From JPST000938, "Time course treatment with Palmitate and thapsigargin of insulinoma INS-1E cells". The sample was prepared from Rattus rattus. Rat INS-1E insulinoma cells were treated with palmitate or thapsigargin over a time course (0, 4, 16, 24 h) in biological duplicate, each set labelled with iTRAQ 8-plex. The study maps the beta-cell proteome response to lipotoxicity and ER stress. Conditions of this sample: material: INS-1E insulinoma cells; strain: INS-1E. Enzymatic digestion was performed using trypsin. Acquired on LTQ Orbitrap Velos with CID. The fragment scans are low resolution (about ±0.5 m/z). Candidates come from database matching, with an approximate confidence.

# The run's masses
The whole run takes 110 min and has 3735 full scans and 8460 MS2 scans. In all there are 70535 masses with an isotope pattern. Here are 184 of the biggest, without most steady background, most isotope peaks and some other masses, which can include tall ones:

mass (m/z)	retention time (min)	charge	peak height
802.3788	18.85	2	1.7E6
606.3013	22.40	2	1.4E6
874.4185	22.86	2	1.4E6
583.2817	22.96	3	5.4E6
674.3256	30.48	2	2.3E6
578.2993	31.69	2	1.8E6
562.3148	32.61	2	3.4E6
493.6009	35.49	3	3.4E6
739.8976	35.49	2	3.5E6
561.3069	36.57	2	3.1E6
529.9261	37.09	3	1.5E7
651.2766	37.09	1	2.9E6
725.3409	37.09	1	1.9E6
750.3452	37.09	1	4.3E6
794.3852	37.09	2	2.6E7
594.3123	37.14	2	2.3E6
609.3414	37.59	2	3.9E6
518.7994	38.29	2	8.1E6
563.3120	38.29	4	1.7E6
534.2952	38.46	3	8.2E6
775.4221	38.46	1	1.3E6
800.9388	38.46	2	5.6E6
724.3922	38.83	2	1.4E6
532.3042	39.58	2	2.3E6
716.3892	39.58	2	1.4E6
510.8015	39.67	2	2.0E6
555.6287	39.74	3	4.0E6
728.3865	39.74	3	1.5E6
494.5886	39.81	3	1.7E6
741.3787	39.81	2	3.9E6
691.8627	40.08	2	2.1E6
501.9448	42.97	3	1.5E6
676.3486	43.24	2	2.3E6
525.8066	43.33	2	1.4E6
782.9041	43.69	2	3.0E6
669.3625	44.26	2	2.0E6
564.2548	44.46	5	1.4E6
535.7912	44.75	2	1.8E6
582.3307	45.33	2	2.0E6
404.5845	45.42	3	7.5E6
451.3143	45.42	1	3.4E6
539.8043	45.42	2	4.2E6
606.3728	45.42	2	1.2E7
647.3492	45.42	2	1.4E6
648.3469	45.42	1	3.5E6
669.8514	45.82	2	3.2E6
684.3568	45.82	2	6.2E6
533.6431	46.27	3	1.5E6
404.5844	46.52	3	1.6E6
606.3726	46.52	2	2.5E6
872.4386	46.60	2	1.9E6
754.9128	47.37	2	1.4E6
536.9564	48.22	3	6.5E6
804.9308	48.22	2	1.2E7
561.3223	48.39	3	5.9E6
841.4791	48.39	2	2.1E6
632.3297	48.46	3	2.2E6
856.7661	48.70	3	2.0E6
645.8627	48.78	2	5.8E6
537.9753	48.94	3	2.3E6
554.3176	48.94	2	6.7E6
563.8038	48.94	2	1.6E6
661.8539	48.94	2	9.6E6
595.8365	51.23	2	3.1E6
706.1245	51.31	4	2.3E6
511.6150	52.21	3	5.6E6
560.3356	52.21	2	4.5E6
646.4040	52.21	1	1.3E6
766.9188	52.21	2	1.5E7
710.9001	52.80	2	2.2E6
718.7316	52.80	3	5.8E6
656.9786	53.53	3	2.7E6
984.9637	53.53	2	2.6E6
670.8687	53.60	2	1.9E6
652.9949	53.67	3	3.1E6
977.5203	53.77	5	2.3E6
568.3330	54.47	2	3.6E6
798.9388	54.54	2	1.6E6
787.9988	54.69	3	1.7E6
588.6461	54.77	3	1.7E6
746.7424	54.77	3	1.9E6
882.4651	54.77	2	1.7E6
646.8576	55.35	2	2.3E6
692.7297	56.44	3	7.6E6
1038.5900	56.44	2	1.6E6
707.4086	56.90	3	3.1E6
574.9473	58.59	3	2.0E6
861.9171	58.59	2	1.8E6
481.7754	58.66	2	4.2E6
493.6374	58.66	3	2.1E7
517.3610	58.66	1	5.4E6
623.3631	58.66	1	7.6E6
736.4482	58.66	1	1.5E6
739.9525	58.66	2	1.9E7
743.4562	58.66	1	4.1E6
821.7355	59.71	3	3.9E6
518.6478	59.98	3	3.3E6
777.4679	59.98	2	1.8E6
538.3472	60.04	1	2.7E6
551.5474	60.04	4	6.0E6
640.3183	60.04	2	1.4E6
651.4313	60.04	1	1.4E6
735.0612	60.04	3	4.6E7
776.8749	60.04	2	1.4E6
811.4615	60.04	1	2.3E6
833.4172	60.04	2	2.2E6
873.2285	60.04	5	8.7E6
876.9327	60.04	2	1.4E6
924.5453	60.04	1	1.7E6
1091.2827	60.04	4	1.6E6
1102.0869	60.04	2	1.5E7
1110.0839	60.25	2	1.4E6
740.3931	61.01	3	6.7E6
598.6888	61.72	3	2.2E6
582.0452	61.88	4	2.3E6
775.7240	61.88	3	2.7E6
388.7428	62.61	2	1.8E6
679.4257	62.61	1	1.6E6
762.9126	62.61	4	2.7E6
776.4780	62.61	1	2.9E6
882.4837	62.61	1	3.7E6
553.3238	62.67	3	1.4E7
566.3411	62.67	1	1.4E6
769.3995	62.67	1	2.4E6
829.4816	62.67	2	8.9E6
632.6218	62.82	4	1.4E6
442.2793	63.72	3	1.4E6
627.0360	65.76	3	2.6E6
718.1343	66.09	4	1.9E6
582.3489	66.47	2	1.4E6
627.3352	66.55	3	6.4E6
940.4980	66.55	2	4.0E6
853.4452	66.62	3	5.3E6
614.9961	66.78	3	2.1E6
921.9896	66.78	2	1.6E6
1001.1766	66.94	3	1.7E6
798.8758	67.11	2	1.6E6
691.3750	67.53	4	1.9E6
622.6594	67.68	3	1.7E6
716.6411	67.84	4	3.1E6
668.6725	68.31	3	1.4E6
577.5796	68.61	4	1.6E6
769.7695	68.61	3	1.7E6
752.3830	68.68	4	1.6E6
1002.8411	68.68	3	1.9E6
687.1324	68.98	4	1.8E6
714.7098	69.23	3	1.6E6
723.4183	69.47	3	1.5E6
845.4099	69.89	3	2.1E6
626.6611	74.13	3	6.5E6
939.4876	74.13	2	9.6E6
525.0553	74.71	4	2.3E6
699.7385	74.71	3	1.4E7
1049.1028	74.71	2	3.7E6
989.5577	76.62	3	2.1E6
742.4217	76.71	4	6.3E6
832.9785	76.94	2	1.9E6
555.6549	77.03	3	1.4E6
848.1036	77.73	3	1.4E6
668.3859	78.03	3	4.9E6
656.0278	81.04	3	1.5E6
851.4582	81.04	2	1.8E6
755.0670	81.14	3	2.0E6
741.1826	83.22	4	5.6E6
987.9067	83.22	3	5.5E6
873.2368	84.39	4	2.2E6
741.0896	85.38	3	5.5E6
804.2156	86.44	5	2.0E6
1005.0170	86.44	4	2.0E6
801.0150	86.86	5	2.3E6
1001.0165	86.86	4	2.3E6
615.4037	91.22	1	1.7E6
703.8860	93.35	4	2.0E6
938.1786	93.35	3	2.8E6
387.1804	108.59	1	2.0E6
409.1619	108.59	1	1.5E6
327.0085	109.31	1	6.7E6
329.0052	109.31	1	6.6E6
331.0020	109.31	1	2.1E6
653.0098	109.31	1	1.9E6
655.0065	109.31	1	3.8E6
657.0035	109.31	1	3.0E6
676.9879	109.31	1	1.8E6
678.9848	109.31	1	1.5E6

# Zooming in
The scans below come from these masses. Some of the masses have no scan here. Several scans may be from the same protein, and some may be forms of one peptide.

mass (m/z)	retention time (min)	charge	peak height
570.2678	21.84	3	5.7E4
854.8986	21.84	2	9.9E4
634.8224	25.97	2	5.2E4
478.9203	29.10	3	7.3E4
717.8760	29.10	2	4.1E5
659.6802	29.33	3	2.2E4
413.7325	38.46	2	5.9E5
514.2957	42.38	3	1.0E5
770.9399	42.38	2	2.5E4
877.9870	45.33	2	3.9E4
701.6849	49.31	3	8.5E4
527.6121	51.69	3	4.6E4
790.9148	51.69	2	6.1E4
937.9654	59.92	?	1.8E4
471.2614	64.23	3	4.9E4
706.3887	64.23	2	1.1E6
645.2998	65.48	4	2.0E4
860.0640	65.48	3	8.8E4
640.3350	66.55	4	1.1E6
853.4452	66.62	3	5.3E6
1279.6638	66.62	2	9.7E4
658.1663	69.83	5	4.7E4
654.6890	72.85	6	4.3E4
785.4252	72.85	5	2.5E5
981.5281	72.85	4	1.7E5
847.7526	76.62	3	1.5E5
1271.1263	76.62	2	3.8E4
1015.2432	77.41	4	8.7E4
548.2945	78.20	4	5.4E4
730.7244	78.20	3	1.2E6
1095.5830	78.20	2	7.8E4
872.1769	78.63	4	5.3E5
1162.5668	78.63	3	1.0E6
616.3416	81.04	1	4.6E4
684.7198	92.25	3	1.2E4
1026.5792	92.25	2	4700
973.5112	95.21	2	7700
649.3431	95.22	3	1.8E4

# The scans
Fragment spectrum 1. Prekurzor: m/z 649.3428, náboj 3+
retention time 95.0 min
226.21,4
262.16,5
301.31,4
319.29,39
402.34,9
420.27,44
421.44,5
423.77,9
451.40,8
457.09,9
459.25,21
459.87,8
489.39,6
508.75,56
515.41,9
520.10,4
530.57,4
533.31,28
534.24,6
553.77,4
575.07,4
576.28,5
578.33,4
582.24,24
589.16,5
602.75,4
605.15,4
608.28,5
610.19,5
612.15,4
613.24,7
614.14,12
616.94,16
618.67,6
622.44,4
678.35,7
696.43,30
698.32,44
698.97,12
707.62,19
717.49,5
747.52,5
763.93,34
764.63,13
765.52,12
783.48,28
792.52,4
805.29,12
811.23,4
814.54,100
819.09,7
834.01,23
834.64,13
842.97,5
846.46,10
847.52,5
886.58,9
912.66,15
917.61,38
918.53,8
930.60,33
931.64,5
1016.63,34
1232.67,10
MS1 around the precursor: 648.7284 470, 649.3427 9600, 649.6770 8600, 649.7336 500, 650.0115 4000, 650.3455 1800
Fragment assignments: y2 +SR = 262.16; y3 +G = 319.29; y5 +LT = 533.31; y6 +Y = 696.43; y7 +S = 783.48; y8 +F = 930.60; b4 = 717.49; b5 +E = 846.46; b5^2+ = 423.77; b6 +A = 917.61; b7 +V = 1016.63; b7^2+ = 508.75; b8^2+ +F = 582.24; b10^2+ +SY = 707.62; b12^2+ +LT = 814.54; b13^2+ +G = 842.97; b14^2+ +S = 886.58; y3-H2O = 301.31; y4-H2O = 402.34; y6-H2O = 678.35; b2-H2O = 489.39; b9-H2O = 1232.67; b9-H2O^2+ = 616.94; b10-H2O^2+ = 698.32; b13-H2O^2+ = 834.01; y4 or b1 = 420.27; y9^2+ or y5-H2O = 515.41; y14^2+ or b11^2+ = 763.93; y5 13C = 534.24; b5 13C = 847.52; b6 13C = 918.53; y8 13C = 931.64
Peptide: [iTRAQ8plex]-DSPIEAVFSYLTGSR [very strong, 99%]

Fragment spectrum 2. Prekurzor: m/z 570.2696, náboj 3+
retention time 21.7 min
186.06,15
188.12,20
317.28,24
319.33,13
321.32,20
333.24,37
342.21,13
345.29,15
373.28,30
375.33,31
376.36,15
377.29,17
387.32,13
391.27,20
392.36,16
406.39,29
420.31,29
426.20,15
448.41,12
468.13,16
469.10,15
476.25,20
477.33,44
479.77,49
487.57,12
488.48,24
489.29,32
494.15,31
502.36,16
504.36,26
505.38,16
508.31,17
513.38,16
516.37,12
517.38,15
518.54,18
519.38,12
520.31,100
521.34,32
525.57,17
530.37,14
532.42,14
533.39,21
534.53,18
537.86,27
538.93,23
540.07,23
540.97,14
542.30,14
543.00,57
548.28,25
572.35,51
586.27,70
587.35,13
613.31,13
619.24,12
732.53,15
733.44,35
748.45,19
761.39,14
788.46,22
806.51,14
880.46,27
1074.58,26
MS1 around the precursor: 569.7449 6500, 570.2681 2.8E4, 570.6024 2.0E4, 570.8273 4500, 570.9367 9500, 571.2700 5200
Fragment assignments: y3 +EAR = 375.33; y3^2+ = 188.12; y4 +N = 489.29; y5 +P = 586.27; y6 +M[Oxidation] = 733.44; y7 +M[Oxidation] = 880.46; b1 +[iTRAQ8plex]-D = 420.31; b2 +G = 477.33; b3 +A = 548.28; y10-H2O^2+ = 572.35; b3-H2O = 530.37; b6-H2O^2+ = 406.39; b7-H2O^2+ = 479.77; a3 = 520.31; b5 or b11^2+ = 732.53; y5 13C = 587.35
Peptide: [iTRAQ8plex]-DGAPSPM[Oxidation]M[Oxidation]PNEAR [very strong, 99%]

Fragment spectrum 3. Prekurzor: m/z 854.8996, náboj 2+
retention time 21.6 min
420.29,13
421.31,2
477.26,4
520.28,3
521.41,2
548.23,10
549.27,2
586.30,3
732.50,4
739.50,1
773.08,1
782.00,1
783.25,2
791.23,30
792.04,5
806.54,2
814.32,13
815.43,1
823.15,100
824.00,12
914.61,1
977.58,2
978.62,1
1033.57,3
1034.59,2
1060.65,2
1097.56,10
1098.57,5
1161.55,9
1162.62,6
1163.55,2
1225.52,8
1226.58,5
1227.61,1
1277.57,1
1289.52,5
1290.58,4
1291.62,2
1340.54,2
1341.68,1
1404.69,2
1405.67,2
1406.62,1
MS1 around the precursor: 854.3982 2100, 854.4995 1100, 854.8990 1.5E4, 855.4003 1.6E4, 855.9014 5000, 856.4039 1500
Same neutral mass as scan 2, at another charge and at about the same time. Shared peaks include scan 2's b1, b2, b3 and y5.
Fragment assignments: y5 = 586.30; y10 = 1161.55; y12 +GA = 1289.52; b1 +[iTRAQ8plex]-D = 420.29; b2 +G = 477.26; b3 +A = 548.23; b5 +PS = 732.50; a3 = 520.28; b1 13C = 421.31; b3 13C = 549.27; y10 13C = 1162.62; y12 13C = 1290.58
Peptide: [iTRAQ8plex]-DGAPSPM[Oxidation]M[Oxidation]PNEAR [strong, 90%]

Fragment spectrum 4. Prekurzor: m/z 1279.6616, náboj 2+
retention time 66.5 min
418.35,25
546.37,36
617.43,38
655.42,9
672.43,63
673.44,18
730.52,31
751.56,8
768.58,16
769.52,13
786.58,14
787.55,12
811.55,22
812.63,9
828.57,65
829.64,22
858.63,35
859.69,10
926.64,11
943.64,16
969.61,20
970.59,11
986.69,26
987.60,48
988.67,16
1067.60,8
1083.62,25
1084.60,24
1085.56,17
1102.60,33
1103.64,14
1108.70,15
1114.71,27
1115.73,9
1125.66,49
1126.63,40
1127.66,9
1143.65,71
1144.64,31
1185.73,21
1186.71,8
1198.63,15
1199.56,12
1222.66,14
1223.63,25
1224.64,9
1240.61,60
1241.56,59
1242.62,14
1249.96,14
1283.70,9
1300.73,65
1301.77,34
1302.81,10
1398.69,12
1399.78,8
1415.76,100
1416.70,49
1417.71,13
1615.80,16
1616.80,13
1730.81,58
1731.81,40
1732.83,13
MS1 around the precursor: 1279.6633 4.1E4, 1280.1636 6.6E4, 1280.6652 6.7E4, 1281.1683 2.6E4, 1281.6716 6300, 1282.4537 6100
Fragment assignments: y6 = 672.43; y7 +R = 828.57; y8 +D = 943.64; y10 +AE = 1143.65; b1 +[iTRAQ8plex]-I = 418.35; b2 +Q = 546.37; b3 +A = 617.43; b4 +L = 730.52; b5 +Q = 858.63; b6 +Q = 986.69; b7 +Q = 1114.71; b8 +A = 1185.73; b9 +D = 1300.73; b10 +D = 1415.76; b12 +AE = 1615.80; b13 +D = 1730.81; y6-NH3 = 655.42; y7-NH3 = 811.55; b6-NH3 = 969.61; b9-NH3 = 1283.70; b10-NH3 = 1398.69; y6 13C = 673.44; y7-NH3 13C = 812.63; y7 13C = 829.64; b5 13C = 859.69; b6-NH3 13C = 970.59; b7 13C = 1115.73; y10 13C = 1144.64; b8 13C = 1186.71; b9 13C = 1301.77; b10-NH3 13C = 1399.78; b10 13C = 1416.70; b12 13C = 1616.80; b13 13C = 1731.81
Peptide: [iTRAQ8plex]-IQALQQQADDAEDRAQGLQR [very strong, 99%]

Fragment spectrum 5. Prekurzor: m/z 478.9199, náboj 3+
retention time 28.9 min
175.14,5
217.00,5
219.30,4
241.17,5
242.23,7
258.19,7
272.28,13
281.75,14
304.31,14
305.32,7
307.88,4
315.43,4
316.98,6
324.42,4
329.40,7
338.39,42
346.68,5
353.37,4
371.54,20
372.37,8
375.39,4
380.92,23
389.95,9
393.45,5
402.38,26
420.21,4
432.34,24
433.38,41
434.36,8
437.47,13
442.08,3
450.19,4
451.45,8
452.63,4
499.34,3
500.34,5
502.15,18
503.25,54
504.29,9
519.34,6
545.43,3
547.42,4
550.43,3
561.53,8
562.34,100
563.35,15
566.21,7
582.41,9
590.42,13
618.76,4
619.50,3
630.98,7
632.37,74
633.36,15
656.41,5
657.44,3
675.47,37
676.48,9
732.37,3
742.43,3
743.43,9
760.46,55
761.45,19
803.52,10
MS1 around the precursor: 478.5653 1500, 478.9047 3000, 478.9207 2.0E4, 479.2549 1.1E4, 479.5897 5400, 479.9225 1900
Fragment assignments: y1 +R = 175.14; y2 +E = 304.31; y3 +Q = 432.34; y4 +A = 503.25; y5 +E = 632.37; y6 +Q = 760.46; y6^2+ = 380.92; y7^2+ +L = 437.47; b1 +[iTRAQ8plex]-Q = 433.38; b2 +E = 562.34; b2^2+ = 281.75; b3 +L = 675.47; b3^2+ = 338.39; b4 +Q = 803.52; b4^2+ = 402.38; b8^2+ = 630.98; y6-H2O = 742.43; y6-NH3 = 743.43; y8^2+ or b6^2+ = 502.15; b1 13C = 434.36; y4 13C = 504.29; b2 13C = 563.35; y5 13C = 633.36; b3 13C = 676.48; y6 13C = 761.45
Peptide: [iTRAQ8plex]-QELQEAQER [very strong, 99%]

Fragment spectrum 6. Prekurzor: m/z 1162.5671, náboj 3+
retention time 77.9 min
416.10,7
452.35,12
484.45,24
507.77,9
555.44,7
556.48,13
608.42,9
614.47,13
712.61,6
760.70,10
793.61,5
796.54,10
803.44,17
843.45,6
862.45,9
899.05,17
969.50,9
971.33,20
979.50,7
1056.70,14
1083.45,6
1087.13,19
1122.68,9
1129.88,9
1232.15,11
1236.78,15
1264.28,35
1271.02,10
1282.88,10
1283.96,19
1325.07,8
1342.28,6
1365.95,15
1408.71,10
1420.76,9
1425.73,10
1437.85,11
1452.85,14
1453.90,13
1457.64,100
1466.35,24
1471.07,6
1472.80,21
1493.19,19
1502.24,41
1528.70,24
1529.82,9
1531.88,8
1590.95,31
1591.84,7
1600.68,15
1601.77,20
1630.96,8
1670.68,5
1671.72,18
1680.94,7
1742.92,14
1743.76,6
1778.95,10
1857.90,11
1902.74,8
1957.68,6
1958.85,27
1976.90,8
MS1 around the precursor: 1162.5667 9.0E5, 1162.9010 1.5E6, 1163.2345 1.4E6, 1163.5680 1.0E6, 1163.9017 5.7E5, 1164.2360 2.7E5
Fragment assignments: y5 = 555.44; y13 = 1528.70; b11 = 1600.68; b12 +A = 1671.72; b23^2+ = 1466.35; y16-H2O^2+ = 899.05; y25-H2O^2+ = 1425.73; b19-H2O^2+ = 1232.15; b23-H2O^2+ = 1457.64; b26-H2O^2+ = 1590.95; y13 13C = 1529.82
Peptide: [iTRAQ8plex]-NQAFIEM[Oxidation]STEEAANTM[Oxidation]VNYYTSVAPVLR [strong, 90%]

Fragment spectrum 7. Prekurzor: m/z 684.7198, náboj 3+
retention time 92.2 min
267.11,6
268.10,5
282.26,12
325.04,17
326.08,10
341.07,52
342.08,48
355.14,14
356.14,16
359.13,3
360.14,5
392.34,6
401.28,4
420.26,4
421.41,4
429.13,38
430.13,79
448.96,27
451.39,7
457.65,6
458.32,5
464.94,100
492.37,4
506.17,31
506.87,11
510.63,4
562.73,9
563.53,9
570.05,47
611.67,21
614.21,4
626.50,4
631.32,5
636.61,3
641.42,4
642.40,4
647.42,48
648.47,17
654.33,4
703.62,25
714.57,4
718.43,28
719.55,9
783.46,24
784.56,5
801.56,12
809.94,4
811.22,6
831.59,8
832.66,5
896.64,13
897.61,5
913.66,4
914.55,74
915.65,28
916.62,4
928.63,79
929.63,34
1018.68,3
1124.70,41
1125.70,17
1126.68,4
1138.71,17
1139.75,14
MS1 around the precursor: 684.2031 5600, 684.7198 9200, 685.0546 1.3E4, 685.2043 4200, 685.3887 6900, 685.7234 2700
Fragment assignments: y3 +FVR = 421.41; y5 +PE = 647.42; y6 +A = 718.43; y7 +L = 831.59; y8 +P = 928.63; y8^2+ = 464.94; y10 +PL = 1138.71; y10^2+ = 570.05; y11^2+ +L = 626.50; b1 +[iTRAQ8plex]-D = 420.26; b3 +FF = 714.57; b4 +S = 801.56; b5 +L = 914.55; b7 +PL = 1124.70; b7^2+ = 562.73; b8^2+ +P = 611.67; b10^2+ +LA = 703.62; b4-H2O = 783.46; a1 = 392.34; y5 13C = 648.47; y6 13C = 719.55; b4-H2O 13C = 784.56; y7 13C = 832.66; b5 13C = 915.65; y8 13C = 929.63; b7 13C = 1125.70; y10 13C = 1139.75
Peptide: [iTRAQ8plex]-DFFSLPLPLAPEFVR [very strong, 99%]

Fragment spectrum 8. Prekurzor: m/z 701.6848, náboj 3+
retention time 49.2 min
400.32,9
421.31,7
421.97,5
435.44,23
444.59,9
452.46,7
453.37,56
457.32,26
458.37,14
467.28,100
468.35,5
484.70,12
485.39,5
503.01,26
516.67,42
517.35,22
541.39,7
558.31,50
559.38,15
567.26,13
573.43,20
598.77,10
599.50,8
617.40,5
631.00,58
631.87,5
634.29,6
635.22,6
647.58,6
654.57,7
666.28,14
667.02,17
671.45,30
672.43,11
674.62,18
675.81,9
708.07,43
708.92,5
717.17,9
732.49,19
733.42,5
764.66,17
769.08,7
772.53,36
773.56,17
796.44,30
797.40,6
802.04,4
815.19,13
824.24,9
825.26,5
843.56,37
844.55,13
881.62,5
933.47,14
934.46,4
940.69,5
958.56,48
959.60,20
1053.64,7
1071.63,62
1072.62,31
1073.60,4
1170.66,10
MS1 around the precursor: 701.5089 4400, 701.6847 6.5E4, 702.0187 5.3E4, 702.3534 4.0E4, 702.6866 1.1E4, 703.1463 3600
Fragment assignments: y4 = 400.32; y5 +G = 457.32; y6 +T = 558.31; y7 +L = 671.45; y8 +T = 772.53; y9 +A = 843.56; y10 +D = 958.56; y11 +I = 1071.63; y12 +V = 1170.66; y13^2+ +H = 654.57; y15^2+ +ND = 769.08; b2 +[iTRAQ8plex]-M[Oxidation]D = 567.26; b4 +ND = 796.44; b5 +H = 933.47; b5^2+ = 467.28; b6^2+ +V = 516.67; b7^2+ +I = 573.43; b8^2+ +D = 631.00; b9^2+ +A = 666.28; b10^2+ +T = 717.17; b12^2+ +LT = 824.24; y6-NH3 = 541.39; y11-H2O = 1053.64; b10-H2O^2+ = 708.07; b11-H2O^2+ = 764.66; b12-H2O^2+ = 815.19; y6 13C = 559.38; y7 13C = 672.43; b4 13C = 797.40; y9 13C = 844.55; b5 13C = 934.46; y10 13C = 959.60; y11 13C = 1072.62
Peptide: [iTRAQ8plex]-M[Oxidation]DNDHVIDATLTGGPAR [very strong, 99%]

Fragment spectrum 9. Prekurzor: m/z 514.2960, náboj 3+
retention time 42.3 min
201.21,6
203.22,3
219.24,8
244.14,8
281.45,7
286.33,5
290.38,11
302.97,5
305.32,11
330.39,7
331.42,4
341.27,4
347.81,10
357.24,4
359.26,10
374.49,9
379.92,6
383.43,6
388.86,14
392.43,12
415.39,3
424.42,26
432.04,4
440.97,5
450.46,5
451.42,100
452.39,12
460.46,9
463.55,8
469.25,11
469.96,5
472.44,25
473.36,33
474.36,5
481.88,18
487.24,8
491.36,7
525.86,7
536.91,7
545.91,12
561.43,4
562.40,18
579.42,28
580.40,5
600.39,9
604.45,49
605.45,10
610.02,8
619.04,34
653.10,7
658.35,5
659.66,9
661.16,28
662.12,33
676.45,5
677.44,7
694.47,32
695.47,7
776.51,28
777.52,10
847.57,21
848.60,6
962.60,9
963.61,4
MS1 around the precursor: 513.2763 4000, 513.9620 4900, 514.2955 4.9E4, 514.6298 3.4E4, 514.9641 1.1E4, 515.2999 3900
Fragment assignments: y1 +K[iTRAQ8plex] = 451.42; y2 +Q = 579.42; y2^2+ = 290.38; y3 +D = 694.47; y3^2+ = 347.81; y4^2+ +A = 383.43; y5^2+ +D = 440.97; y6^2+ +G = 469.25; y7^2+ +L = 525.86; b1 +[iTRAQ8plex]-S = 392.43; b2 +V = 491.36; b3 +L = 604.45; b5 +GD = 776.51; b5^2+ = 388.86; b6 +A = 847.57; b6^2+ = 424.42; b7 +D = 962.60; b7^2+ = 481.88; b8^2+ +Q = 545.91; y2-H2O = 561.43; y2-NH3 = 562.40; y3-H2O = 676.45; y3-NH3 = 677.44; y4-H2O^2+ = 374.49; y6-H2O^2+ = 460.46; b6-H2O^2+ = 415.39; y1 13C = 452.39; y2 13C = 580.40; b3 13C = 605.45; y3 13C = 695.47; b5 13C = 777.52; b6 13C = 848.60; b7 13C = 963.61
Peptide: [iTRAQ8plex]-SVLGDADQK[iTRAQ8plex] [very strong, 99%]

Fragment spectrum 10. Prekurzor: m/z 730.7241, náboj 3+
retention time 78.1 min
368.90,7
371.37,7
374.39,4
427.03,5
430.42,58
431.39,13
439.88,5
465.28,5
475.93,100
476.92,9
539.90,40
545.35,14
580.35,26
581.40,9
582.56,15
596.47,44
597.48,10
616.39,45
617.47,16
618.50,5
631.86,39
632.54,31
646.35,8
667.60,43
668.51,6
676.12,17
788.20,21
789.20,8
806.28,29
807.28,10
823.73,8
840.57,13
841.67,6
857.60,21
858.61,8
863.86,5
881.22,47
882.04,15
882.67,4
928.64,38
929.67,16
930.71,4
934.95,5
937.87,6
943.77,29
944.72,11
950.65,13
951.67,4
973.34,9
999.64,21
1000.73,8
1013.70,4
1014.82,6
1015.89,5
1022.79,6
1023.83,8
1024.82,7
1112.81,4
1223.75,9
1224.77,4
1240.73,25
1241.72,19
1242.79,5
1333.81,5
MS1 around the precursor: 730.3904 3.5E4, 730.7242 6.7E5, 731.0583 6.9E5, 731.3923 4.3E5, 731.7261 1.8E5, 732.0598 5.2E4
Fragment assignments: y4 = 430.42; y5 +D = 545.35; y6 +A = 616.39; y8 +QL = 857.60; y9 +A = 928.64; y10 +A = 999.64; y11 +L = 1112.81; y12 +Q = 1240.73; y15^2+ +RVD = 806.28; b1 +[iTRAQ8plex]-C[Carbamidomethyl] = 465.28; b2 +D = 580.35; b3^2+ +R = 368.90; b5 +VD = 950.65; b5^2+ = 475.93; b6^2+ +Q = 539.90; b7^2+ +L = 596.47; b8^2+ +A = 631.86; b9 +A = 1333.81; b9^2+ = 667.60; b11^2+ +QL = 788.20; b12^2+ +A = 823.73; b13^2+ +D = 881.22; b15^2+ +LA = 973.34; y8-NH3 = 840.57; y12-NH3 = 1223.75; y4 13C = 431.39; b2 13C = 581.40; y6 13C = 617.47; y8-NH3 13C = 841.67; y8 13C = 858.61; y9 13C = 929.67; b5 13C = 951.67; y10 13C = 1000.73; y12-NH3 13C = 1224.77; y12 13C = 1241.72
Peptide: [iTRAQ8plex]-C[Carbamidomethyl]DRVDQLAAQLADLAAR [very strong, 99%]

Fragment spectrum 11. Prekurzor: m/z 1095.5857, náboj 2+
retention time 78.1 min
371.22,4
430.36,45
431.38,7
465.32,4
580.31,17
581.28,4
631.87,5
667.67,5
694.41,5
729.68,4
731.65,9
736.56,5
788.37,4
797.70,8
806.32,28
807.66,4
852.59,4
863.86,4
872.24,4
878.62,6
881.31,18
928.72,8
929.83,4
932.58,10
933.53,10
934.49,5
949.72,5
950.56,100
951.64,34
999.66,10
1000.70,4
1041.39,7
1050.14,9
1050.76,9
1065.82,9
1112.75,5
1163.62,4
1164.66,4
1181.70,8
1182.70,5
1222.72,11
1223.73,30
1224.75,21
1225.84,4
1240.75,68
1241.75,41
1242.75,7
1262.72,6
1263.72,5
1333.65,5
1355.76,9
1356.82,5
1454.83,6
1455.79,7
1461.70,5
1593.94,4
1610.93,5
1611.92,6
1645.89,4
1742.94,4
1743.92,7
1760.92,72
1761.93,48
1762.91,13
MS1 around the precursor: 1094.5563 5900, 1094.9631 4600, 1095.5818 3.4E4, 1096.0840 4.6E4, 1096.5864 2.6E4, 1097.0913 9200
The same neutral mass as scan 10, at another charge and at about the same time. The peaks in common include scan 10's b9, b13^2+, y4, y9, y10, y11, y12 and y15^2+.
Fragment assignments: y4 = 430.36; y7 +LAD = 729.68; y9 +AQ = 928.72; y10 +A = 999.66; y11 +L = 1112.75; y12 +Q = 1240.75; y13 +D = 1355.76; y14 +V = 1454.83; y15 +R = 1610.93; y15^2+ = 806.32; b1 +[iTRAQ8plex]-C[Carbamidomethyl] = 465.32; b2 +D = 580.31; b3 +R = 736.56; b5 +VD = 950.56; b8 +QLA = 1262.72; b8^2+ = 631.87; b9 +A = 1333.65; b10 +Q = 1461.70; b10^2+ = 731.65; b12 +LA = 1645.89; b13 +D = 1760.92; b13^2+ = 881.31; y12-H2O = 1222.72; y12-NH3 = 1223.73; y15-NH3 = 1593.94; b5-H2O = 932.58; b5-NH3 = 933.53; b13-H2O = 1742.94; b13-NH3 = 1743.92; a7 = 1163.62; y4 13C = 431.38; b2 13C = 581.28; y9 13C = 929.83; b5-NH3 13C = 934.49; b5 13C = 951.64; y10 13C = 1000.70; y12-NH3 13C = 1224.75; y12 13C = 1241.75; b8 13C = 1263.72; y13 13C = 1356.82; y14 13C = 1455.79; y15 13C = 1611.92; b13 13C = 1761.93
Peptide: [iTRAQ8plex]-C[Carbamidomethyl]DRVDQLAAQLADLAAR [very strong, 99%]

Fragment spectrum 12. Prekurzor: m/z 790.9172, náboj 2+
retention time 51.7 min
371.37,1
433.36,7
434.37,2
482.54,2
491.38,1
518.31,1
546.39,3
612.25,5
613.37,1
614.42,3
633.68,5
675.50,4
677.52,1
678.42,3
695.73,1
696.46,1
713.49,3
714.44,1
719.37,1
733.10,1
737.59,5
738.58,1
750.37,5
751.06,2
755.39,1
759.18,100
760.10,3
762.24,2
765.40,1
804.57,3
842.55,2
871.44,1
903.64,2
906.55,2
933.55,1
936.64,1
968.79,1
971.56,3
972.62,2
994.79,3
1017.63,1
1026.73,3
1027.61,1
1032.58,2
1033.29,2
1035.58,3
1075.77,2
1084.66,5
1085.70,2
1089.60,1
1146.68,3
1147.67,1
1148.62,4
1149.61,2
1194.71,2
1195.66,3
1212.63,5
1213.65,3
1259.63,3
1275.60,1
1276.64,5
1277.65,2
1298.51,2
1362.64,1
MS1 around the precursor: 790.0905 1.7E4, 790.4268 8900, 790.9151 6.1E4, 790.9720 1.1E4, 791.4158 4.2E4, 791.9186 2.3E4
Fragment assignments: y5 = 678.42; y8 +EEV = 1035.58; y9 +I = 1148.62; b1 +[iTRAQ8plex]-Q = 433.36; b3 +IE = 675.50; b4 +E = 804.57; b7 +VNE = 1146.68; b8 +L = 1259.63; b1 13C = 434.37; b7 13C = 1147.67; y9 13C = 1149.61
Peptide: [iTRAQ8plex]-QIEEVNELM[Oxidation]R [very strong, 99%]

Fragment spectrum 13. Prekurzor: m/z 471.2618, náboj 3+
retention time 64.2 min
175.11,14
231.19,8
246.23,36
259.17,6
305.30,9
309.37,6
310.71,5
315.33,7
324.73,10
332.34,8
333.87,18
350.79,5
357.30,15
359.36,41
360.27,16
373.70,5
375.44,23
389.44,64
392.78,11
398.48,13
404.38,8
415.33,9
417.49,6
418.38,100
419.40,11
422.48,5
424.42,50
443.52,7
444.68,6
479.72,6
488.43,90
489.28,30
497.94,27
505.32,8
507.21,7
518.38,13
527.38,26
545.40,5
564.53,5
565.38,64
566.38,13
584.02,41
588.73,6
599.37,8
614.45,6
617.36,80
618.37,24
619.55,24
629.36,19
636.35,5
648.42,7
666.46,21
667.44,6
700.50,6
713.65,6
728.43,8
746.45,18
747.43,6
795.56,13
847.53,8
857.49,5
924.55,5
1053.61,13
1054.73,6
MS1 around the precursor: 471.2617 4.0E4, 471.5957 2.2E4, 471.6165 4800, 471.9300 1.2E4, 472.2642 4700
Fragment assignments: y1 +R = 175.11; y2 +A = 246.23; y3 +L = 359.36; y4 +E = 488.43; y5 +E = 617.36; y5^2+ = 309.37; y6 +E = 746.45; y6^2+ = 373.70; y7 +T = 847.53; y7^2+ = 424.42; y8^2+ +F = 497.94; b1 +[iTRAQ8plex]-L = 418.38; b2 +F = 565.38; b3 +T = 666.46; b3^2+ = 333.87; b4 +E = 795.56; b4^2+ = 398.48; b5 +E = 924.55; b6 +E = 1053.61; b6^2+ = 527.38; b7^2+ +L = 584.02; b8^2+ +A = 619.55; y5-H2O = 599.37; y6-H2O = 728.43; y7-H2O^2+ = 415.33; b3-H2O = 648.42; b4-H2O^2+ = 389.44; b6-H2O^2+ = 518.38; b1 13C = 419.40; y4 13C = 489.28; b2 13C = 566.38; y5 13C = 618.37; b3 13C = 667.44; y6 13C = 747.43; b6 13C = 1054.73
Peptide: [iTRAQ8plex]-LFTEEELAR [very strong, 99%]

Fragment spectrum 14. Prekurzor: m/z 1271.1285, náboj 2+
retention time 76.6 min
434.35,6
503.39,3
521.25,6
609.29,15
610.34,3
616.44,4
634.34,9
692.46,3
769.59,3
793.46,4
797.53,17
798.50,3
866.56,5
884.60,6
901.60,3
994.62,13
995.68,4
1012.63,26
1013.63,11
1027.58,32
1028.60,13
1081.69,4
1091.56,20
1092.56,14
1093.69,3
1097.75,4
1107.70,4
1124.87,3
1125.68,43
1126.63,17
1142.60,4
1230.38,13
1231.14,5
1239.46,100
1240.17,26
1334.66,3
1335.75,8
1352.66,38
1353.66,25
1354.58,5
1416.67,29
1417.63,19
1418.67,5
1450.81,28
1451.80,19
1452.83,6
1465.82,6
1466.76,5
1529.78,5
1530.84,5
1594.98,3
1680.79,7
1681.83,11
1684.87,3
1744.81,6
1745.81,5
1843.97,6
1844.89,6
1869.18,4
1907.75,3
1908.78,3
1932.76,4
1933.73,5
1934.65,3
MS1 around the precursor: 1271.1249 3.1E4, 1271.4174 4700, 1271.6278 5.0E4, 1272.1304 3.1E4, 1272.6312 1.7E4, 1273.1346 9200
Fragment assignments: y5 = 609.29; y9 = 1091.56; y12 +PID = 1416.67; y13 +L = 1529.78; y15 +SQ = 1744.81; b1 +[iTRAQ8plex]-E = 434.35; b2 +S = 521.25; b3 +L = 634.34; b4 +Y = 797.53; b5 +S = 884.60; b6 +Q = 1012.63; b7 +L = 1125.68; b9 +PI = 1335.75; b10 +D = 1450.81; b12 +SF = 1684.87; b2-H2O = 503.39; b3-H2O = 616.44; b5-H2O = 866.56; b6-H2O = 994.62; b7-H2O = 1107.70; a7 = 1097.75; y5 13C = 610.34; b4 13C = 798.50; b6-H2O 13C = 995.68; b6 13C = 1013.63; y9 13C = 1092.56; b7 13C = 1126.63; y12 13C = 1417.63; b10 13C = 1451.80; y13 13C = 1530.84; y15 13C = 1745.81
Peptide: [iTRAQ8plex]-ESLYSQLPIDSFTM[Oxidation]PSYSR [very strong, 99%]

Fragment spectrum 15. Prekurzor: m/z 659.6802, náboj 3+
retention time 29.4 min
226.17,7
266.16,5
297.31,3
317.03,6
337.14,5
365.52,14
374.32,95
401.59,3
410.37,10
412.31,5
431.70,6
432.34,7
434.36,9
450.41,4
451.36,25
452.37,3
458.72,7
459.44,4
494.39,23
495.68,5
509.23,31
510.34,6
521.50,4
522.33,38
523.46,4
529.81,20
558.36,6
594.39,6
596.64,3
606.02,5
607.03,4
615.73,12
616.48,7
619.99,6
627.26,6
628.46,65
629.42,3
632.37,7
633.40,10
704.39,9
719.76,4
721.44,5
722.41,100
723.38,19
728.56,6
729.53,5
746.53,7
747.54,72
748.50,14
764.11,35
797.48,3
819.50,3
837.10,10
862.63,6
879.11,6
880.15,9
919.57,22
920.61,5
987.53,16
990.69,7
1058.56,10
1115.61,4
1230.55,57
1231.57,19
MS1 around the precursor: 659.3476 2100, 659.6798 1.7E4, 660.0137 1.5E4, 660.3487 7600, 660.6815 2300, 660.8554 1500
Fragment assignments: y1 +K[iTRAQ8plex] = 451.36; y1^2+ = 226.17; y2 +A = 522.33; y4 +PQ = 747.54; y4^2+ = 374.32; y5 +D = 862.63; y6 +G = 919.57; y7 +A = 990.69; y10^2+ +PPA = 628.46; b2 +[iTRAQ8plex]-EC[Carbamidomethyl] = 594.39; b3 +Q = 722.41; b4 +P = 819.50; b4^2+ = 410.37; b6 +PA = 987.53; b6^2+ = 494.39; b7 +A = 1058.56; b7^2+ = 529.81; b8 +G = 1115.61; b8^2+ = 558.36; b9 +D = 1230.55; b9^2+ = 615.73; b11^2+ +PQ = 728.56; b12^2+ +A = 764.11; y3-NH3 = 633.40; b3-H2O = 704.39; b1 or y1-NH3 = 434.36; y1 13C = 452.37; y2 13C = 523.46; b3 13C = 723.38; y4 13C = 748.50; y6 13C = 920.61; b9 13C = 1231.57
Peptide: [iTRAQ8plex]-EC[Carbamidomethyl]QPPAAGDPQAK[iTRAQ8plex] [very strong, 99%]

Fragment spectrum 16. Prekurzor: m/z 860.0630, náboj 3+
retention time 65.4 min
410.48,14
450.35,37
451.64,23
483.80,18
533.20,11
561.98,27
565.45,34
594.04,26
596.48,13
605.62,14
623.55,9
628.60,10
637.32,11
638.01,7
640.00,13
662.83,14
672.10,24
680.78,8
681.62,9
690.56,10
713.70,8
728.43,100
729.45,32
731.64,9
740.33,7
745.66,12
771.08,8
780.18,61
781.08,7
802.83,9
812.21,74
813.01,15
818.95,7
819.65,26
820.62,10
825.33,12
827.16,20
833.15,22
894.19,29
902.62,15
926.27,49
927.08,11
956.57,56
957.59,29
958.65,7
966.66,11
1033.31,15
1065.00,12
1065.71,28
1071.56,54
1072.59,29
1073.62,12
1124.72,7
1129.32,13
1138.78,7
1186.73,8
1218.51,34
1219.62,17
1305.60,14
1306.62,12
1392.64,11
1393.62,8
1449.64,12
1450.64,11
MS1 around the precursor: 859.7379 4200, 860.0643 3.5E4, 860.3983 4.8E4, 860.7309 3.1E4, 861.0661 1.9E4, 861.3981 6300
Fragment assignments: y3 +FQR = 450.35; y4 +D = 565.45; y5 +Y = 728.43; y7 +LD = 956.57; y8 +D = 1071.56; y9 +F = 1218.51; y10 +S = 1305.60; y11 +S = 1392.64; y12 +G = 1449.64; b4 = 690.56; b5 +E = 819.65; b5^2+ = 410.48; b6 +M[Oxidation] = 966.66; b6^2+ = 483.80; b8 +YG = 1186.73; b8^2+ = 594.04; b9^2+ +S = 637.32; b10^2+ +S = 680.78; b12^2+ +FD = 812.21; b14^2+ +LD = 926.27; b16^2+ +YD = 1065.00; b17^2+ +F = 1138.78; b9-H2O^2+ = 628.60; b10-H2O^2+ = 672.10; b11-H2O^2+ = 745.66; y5 13C = 729.45; b5 13C = 820.62; y7 13C = 957.59; y8 13C = 1072.59; y9 13C = 1219.62; y10 13C = 1306.62; y11 13C = 1393.62; y12 13C = 1450.64
Peptide: [iTRAQ8plex]-RSAAEM[Oxidation]YGSSFDLDYDFQR [very strong, 99%]

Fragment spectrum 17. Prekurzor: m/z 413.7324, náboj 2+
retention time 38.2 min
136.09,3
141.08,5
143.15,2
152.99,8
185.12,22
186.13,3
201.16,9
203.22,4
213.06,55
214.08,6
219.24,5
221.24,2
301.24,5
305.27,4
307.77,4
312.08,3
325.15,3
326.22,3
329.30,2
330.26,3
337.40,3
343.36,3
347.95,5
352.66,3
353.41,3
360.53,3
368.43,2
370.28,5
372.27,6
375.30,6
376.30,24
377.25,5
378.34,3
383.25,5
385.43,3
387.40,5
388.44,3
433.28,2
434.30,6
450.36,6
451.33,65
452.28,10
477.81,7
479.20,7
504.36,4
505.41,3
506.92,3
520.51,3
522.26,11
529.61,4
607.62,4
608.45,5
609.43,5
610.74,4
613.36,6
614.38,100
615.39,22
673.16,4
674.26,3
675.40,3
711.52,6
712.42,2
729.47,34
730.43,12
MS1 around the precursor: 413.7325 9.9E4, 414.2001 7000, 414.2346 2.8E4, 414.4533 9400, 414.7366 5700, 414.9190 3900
Fragment assignments: none made
Peptide: unidentified

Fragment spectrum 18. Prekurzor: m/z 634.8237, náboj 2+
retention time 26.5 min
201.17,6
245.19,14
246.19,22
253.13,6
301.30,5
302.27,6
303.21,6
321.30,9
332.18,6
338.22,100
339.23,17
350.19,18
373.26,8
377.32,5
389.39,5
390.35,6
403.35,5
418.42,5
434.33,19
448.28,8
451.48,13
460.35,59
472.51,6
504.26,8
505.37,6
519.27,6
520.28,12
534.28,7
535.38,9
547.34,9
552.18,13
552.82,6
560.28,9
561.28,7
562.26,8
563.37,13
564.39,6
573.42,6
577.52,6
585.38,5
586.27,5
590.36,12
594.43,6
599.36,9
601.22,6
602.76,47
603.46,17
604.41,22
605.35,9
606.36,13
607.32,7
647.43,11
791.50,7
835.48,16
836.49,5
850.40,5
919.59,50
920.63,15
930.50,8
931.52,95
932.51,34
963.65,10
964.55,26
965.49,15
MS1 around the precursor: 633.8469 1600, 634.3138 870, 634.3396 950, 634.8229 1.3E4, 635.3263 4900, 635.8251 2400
Fragment assignments: y2 +YR = 338.22; y5 +PPD = 647.43; y7 +TS = 835.48; y7^2+ = 418.42; b1 +[iTRAQ8plex]-E = 434.33; b2 +T = 535.38; b6 = 931.52; y2-NH3 = 321.30; b3-H2O = 604.41; a3 = 594.43; b3-H2O 13C = 605.35; y7 13C = 836.49; b6 13C = 932.51
Peptide: [iTRAQ8plex]-ETSPPDYR [moderate, 80%]; another sequence or form [very weak, 20%]

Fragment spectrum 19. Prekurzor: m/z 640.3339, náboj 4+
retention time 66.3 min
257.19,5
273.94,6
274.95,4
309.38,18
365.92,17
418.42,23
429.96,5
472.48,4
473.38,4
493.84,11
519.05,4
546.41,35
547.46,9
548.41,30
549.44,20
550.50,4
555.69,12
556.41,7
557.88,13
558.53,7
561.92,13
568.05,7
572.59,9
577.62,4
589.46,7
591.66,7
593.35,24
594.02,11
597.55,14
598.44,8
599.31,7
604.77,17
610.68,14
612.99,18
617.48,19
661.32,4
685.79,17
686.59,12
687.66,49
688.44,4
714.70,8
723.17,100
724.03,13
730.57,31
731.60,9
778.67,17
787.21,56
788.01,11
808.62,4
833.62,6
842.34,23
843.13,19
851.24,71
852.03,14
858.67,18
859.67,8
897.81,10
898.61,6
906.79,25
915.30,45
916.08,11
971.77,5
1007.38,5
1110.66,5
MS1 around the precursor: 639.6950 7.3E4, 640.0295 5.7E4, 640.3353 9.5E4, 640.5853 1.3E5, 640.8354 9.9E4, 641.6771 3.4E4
Same neutral mass as scan 4, in a different charge state and at about the same time. The peaks in common include scan 4's b1, b2, b3, b4 and b5.
Fragment assignments: y8^2+ = 472.48; y10^2+ +AE = 572.59; y12^2+ +DD = 687.66; y13^2+ +A = 723.17; y14^2+ +Q = 787.21; y15^2+ +Q = 851.24; y16^2+ +Q = 915.30; y16^3+ = 610.68; y17^2+ +L = 971.77; b1 +[iTRAQ8plex]-I = 418.42; b2 +Q = 546.41; b3 +A = 617.48; b4 +L = 730.57; b5 +Q = 858.67; b12^2+ = 808.62; a3 = 589.46; y19^3+ or y13-NH3^2+ = 714.70; b2 13C = 547.46; b4 13C = 731.60; b5 13C = 859.67
Peptide: [iTRAQ8plex]-IQALQQQADDAEDRAQGLQR [very strong, 99%]

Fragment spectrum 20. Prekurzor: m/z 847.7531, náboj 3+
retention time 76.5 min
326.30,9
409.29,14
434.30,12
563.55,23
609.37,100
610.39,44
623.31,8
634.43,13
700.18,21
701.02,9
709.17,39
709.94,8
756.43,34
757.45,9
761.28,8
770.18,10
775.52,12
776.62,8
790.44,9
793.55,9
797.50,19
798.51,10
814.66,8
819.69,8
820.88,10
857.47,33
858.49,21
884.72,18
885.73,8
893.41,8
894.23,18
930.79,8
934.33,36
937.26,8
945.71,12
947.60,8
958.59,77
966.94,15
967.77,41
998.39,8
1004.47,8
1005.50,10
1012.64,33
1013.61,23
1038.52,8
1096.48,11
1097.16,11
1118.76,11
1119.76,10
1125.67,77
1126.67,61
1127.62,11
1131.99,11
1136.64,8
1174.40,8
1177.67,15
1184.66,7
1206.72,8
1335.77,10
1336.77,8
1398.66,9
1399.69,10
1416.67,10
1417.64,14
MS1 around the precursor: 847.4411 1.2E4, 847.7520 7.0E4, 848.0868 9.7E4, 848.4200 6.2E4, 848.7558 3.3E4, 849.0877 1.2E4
Same neutral mass as scan 14, at another charge and at about the same time. The peaks in common include scan 14's b1, b3, b4, b6, b7, b9, y5 and y12.
Fragment assignments: y5 = 609.37; y6 +M[Oxidation] = 756.43; y7 +T = 857.47; y8 +F = 1004.47; y10 +DS = 1206.72; y12 +PI = 1416.67; y12^2+ = 709.17; b1 +[iTRAQ8plex]-E = 434.30; b3 +SL = 634.43; b4 +Y = 797.50; b6 +SQ = 1012.64; b7 +L = 1125.67; b7^2+ = 563.55; b9 +PI = 1335.77; b13^2+ = 893.41; b14^2+ +M[Oxidation] = 966.94; y12-H2O = 1398.66; y12-NH3 = 1399.69; y16-H2O^2+ = 945.71; b13-H2O^2+ or b5 = 884.72; y5 13C = 610.39; y6 13C = 757.45; b4 13C = 798.51; y7 13C = 858.49; b6 13C = 1013.61; b7 13C = 1126.67; b9 13C = 1336.77
Peptide: [iTRAQ8plex]-ESLYSQLPIDSFTM[Oxidation]PSYSR [very strong, 99%]

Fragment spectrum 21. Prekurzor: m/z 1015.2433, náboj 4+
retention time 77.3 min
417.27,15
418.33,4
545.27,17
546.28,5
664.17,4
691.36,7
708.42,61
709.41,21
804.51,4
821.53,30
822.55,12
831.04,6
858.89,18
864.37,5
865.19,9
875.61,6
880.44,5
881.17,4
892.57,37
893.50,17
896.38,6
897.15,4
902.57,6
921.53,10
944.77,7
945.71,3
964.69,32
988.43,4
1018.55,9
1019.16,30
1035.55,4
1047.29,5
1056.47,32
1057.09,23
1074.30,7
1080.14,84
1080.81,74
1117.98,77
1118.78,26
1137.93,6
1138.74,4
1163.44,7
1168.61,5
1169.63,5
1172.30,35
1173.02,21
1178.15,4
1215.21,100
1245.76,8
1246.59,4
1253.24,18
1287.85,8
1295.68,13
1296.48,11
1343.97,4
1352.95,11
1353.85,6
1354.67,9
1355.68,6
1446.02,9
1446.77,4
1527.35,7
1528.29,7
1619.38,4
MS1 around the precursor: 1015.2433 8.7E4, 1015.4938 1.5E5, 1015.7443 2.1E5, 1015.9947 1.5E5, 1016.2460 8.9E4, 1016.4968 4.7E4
Fragment assignments: y3 +NQR = 417.27; y4 +Q = 545.27; y5 +Y = 708.42; y6 +L = 821.53; y7 +A = 892.57; y9 +YI = 1168.61; y11 +GE = 1354.67; y27^3+ = 1080.81; b11^2+ = 880.44; b12^2+ +Q = 944.77; b18^2+ = 1245.76; b20^2+ +TI = 1352.95; b21^3+ +G = 921.53; b22^2+ +E = 1446.02; b23^2+ +Y = 1527.35; b23^3+ = 1018.55; b24^3+ +I = 1056.47; b25^2+ +A = 1619.38; b25^3+ = 1080.14; b27^3+ +LY = 1172.30; b30^3+ +QNQ = 1295.68; y5-NH3 = 691.36; y6-NH3 = 804.51; b26^3+ or y28-H2O^3+ = 1117.98; y3 13C = 418.33; y4 13C = 546.28; y5 13C = 709.41; y6 13C = 822.55; y7 13C = 893.50; y11 13C = 1355.68
Peptide: [iTRAQ8plex]-ERVEELEHC[Carbamidomethyl]C[Carbamidomethyl]IQLSGETDTIGEYIALYQNQR [very strong, 99%]

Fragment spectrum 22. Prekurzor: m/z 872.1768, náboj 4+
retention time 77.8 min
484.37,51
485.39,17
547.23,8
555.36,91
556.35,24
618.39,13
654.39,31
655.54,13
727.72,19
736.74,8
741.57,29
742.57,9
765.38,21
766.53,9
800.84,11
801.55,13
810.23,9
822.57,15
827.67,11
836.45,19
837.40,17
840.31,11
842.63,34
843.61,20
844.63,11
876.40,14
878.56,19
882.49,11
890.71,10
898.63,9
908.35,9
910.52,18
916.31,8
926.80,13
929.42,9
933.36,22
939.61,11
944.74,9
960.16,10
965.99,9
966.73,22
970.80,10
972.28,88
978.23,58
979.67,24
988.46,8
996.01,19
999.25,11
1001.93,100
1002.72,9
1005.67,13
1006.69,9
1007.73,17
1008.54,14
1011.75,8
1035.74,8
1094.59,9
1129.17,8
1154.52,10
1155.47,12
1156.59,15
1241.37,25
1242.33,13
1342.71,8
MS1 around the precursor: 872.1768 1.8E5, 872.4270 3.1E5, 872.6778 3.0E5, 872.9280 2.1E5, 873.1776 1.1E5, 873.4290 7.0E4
Fragment assignments: y4 = 484.37; y5 +A = 555.36; y6 +V = 654.39; y7 +S = 741.57; y8 +T = 842.63; y9 +Y = 1005.67; y16^2+ = 908.35; b2 +[iTRAQ8plex]-NQ = 547.23; b3 +A = 618.39; b4 +F = 765.38; b5 +I = 878.56; b6 +E = 1007.73; b7 +M[Oxidation] = 1154.52; b9 +ST = 1342.71; b19^2+ = 1241.37; y9-NH3 = 988.46; b15^2+ or a6 = 979.67; y4 13C = 485.39; y5 13C = 556.35; y6 13C = 655.54; y7 13C = 742.57; b4 13C = 766.53; y8 13C = 843.61; y9 13C = 1006.69; b6 13C = 1008.54
Peptide: [iTRAQ8plex]-NQAFIEM[Oxidation]STEEAANTM[Oxidation]VNYYTSVAPVLR [very strong, 99%]

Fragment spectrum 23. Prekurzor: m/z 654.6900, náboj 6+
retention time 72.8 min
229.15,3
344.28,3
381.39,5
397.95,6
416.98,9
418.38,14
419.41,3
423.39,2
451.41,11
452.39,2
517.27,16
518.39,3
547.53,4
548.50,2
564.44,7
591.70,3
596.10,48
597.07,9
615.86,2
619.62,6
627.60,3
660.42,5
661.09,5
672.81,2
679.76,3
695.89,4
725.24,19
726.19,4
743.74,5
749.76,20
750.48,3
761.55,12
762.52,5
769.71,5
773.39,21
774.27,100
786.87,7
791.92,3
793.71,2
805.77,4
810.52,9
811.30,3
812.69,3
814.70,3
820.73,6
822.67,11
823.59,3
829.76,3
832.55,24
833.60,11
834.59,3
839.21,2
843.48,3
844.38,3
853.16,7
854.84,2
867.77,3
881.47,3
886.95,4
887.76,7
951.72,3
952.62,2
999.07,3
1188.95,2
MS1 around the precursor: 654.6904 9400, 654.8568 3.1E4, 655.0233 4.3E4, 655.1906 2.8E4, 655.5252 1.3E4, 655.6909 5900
Fragment assignments: y1 +K[iTRAQ8plex] = 451.41; y2 +L = 564.44; y7^2+ = 596.10; y9^2+ +EE = 725.24; y10^2+ +V = 774.27; y19^3+ = 810.52; b1 +[iTRAQ8plex]-I = 418.38; b4 +VED = 761.55; b5 +A = 832.55; b5^2+ = 416.98; y4-H2O = 822.67; b1 13C = 419.41; y1 13C = 452.39; b4 13C = 762.52; b5 13C = 833.60
Peptide: [iTRAQ8plex]-IVEDAPPIDLQAEAQHASGEVEEPPRYLLK[iTRAQ8plex] [very strong, 99%]

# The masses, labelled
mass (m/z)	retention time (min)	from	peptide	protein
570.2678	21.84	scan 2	[iTRAQ8plex]-DGAPSPM[Oxidation]M[Oxidation]PNEAR	Polr2b
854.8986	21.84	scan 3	[iTRAQ8plex]-DGAPSPM[Oxidation]M[Oxidation]PNEAR	Polr2b
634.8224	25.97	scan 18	[iTRAQ8plex]-ETSPPDYR (uncertain)	Tbc1d9b, if the peptide is right
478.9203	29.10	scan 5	[iTRAQ8plex]-QELQEAQER	Golga2
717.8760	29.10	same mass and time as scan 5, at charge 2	[iTRAQ8plex]-QELQEAQER	Golga2
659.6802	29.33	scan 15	[iTRAQ8plex]-EC[Carbamidomethyl]QPPAAGDPQAK[iTRAQ8plex]	Tbc1d9b
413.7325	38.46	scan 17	unlabelled	-
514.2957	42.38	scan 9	[iTRAQ8plex]-SVLGDADQK[iTRAQ8plex]	Aars1
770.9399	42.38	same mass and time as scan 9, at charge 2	[iTRAQ8plex]-SVLGDADQK[iTRAQ8plex]	Aars1
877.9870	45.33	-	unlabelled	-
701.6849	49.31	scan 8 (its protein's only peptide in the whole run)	[iTRAQ8plex]-M[Oxidation]DNDHVIDATLTGGPAR	Kmt2c (rests on one peptide)
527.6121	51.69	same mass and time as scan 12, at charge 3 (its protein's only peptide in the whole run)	[iTRAQ8plex]-QIEEVNELM[Oxidation]R	Dnajc2 (rests on one peptide)
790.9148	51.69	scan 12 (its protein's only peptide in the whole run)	[iTRAQ8plex]-QIEEVNELM[Oxidation]R	Dnajc2 (rests on one peptide)
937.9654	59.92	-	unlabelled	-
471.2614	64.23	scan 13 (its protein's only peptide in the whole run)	[iTRAQ8plex]-LFTEEELAR	Nenf (rests on one peptide)
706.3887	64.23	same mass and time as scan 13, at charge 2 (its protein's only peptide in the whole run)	[iTRAQ8plex]-LFTEEELAR	Nenf (rests on one peptide)
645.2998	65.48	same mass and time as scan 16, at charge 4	[iTRAQ8plex]-RSAAEM[Oxidation]YGSSFDLDYDFQR	Hnrnpc
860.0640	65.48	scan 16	[iTRAQ8plex]-RSAAEM[Oxidation]YGSSFDLDYDFQR	Hnrnpc
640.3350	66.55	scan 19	[iTRAQ8plex]-IQALQQQADDAEDRAQGLQR	Tpm4
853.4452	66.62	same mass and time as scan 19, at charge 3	[iTRAQ8plex]-IQALQQQADDAEDRAQGLQR	Tpm4
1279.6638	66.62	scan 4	[iTRAQ8plex]-IQALQQQADDAEDRAQGLQR	Tpm4
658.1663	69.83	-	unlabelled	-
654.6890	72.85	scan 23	[iTRAQ8plex]-IVEDAPPIDLQAEAQHASGEVEEPPRYLLK[iTRAQ8plex]	Polr2b
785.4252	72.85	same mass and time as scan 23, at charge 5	[iTRAQ8plex]-IVEDAPPIDLQAEAQHASGEVEEPPRYLLK[iTRAQ8plex]	Polr2b
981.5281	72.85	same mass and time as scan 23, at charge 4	[iTRAQ8plex]-IVEDAPPIDLQAEAQHASGEVEEPPRYLLK[iTRAQ8plex]	Polr2b
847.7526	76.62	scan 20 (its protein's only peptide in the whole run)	[iTRAQ8plex]-ESLYSQLPIDSFTM[Oxidation]PSYSR	Pik3ca (rests on one peptide)
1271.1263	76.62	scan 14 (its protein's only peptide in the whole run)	[iTRAQ8plex]-ESLYSQLPIDSFTM[Oxidation]PSYSR	Pik3ca (rests on one peptide)
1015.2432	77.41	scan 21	[iTRAQ8plex]-ERVEELEHC[Carbamidomethyl]C[Carbamidomethyl]IQLSGETDTIGEYIALYQNQR	Golga2
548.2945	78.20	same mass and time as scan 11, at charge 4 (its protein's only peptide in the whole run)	[iTRAQ8plex]-C[Carbamidomethyl]DRVDQLAAQLADLAAR	Vcl (rests on one peptide)
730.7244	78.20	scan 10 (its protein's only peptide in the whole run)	[iTRAQ8plex]-C[Carbamidomethyl]DRVDQLAAQLADLAAR	Vcl (rests on one peptide)
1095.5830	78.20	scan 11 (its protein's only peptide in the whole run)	[iTRAQ8plex]-C[Carbamidomethyl]DRVDQLAAQLADLAAR	Vcl (rests on one peptide)
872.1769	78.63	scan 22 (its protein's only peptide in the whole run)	[iTRAQ8plex]-NQAFIEM[Oxidation]STEEAANTM[Oxidation]VNYYTSVAPVLR	Ptbp1 (rests on one peptide)
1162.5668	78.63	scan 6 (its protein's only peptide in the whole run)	[iTRAQ8plex]-NQAFIEM[Oxidation]STEEAANTM[Oxidation]VNYYTSVAPVLR	Ptbp1 (rests on one peptide)
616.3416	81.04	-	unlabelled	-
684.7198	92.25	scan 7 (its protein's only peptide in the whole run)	[iTRAQ8plex]-DFFSLPLPLAPEFVR	Brinp2 (rests on one peptide)
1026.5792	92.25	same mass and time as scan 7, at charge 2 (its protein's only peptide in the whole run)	[iTRAQ8plex]-DFFSLPLPLAPEFVR	Brinp2 (rests on one peptide)
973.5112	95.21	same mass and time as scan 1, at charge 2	[iTRAQ8plex]-DSPIEAVFSYLTGSR	Nup98
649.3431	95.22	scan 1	[iTRAQ8plex]-DSPIEAVFSYLTGSR	Nup98

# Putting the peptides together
- Scans 2, 3 and 23: 2 peptides of DNA-directed RNA polymerase subunit beta (Polr2b, A6JCV0, Rattus norvegicus). These scans cover residues 58-87 and 102-114 of its 1174 residues.
- Scans 5 and 21: 2 peptides of Golgin subfamily A member 2 (Golga2, Q62839, Rattus norvegicus). These scans cover residues 673-681 and 820-850 of its 998 residues.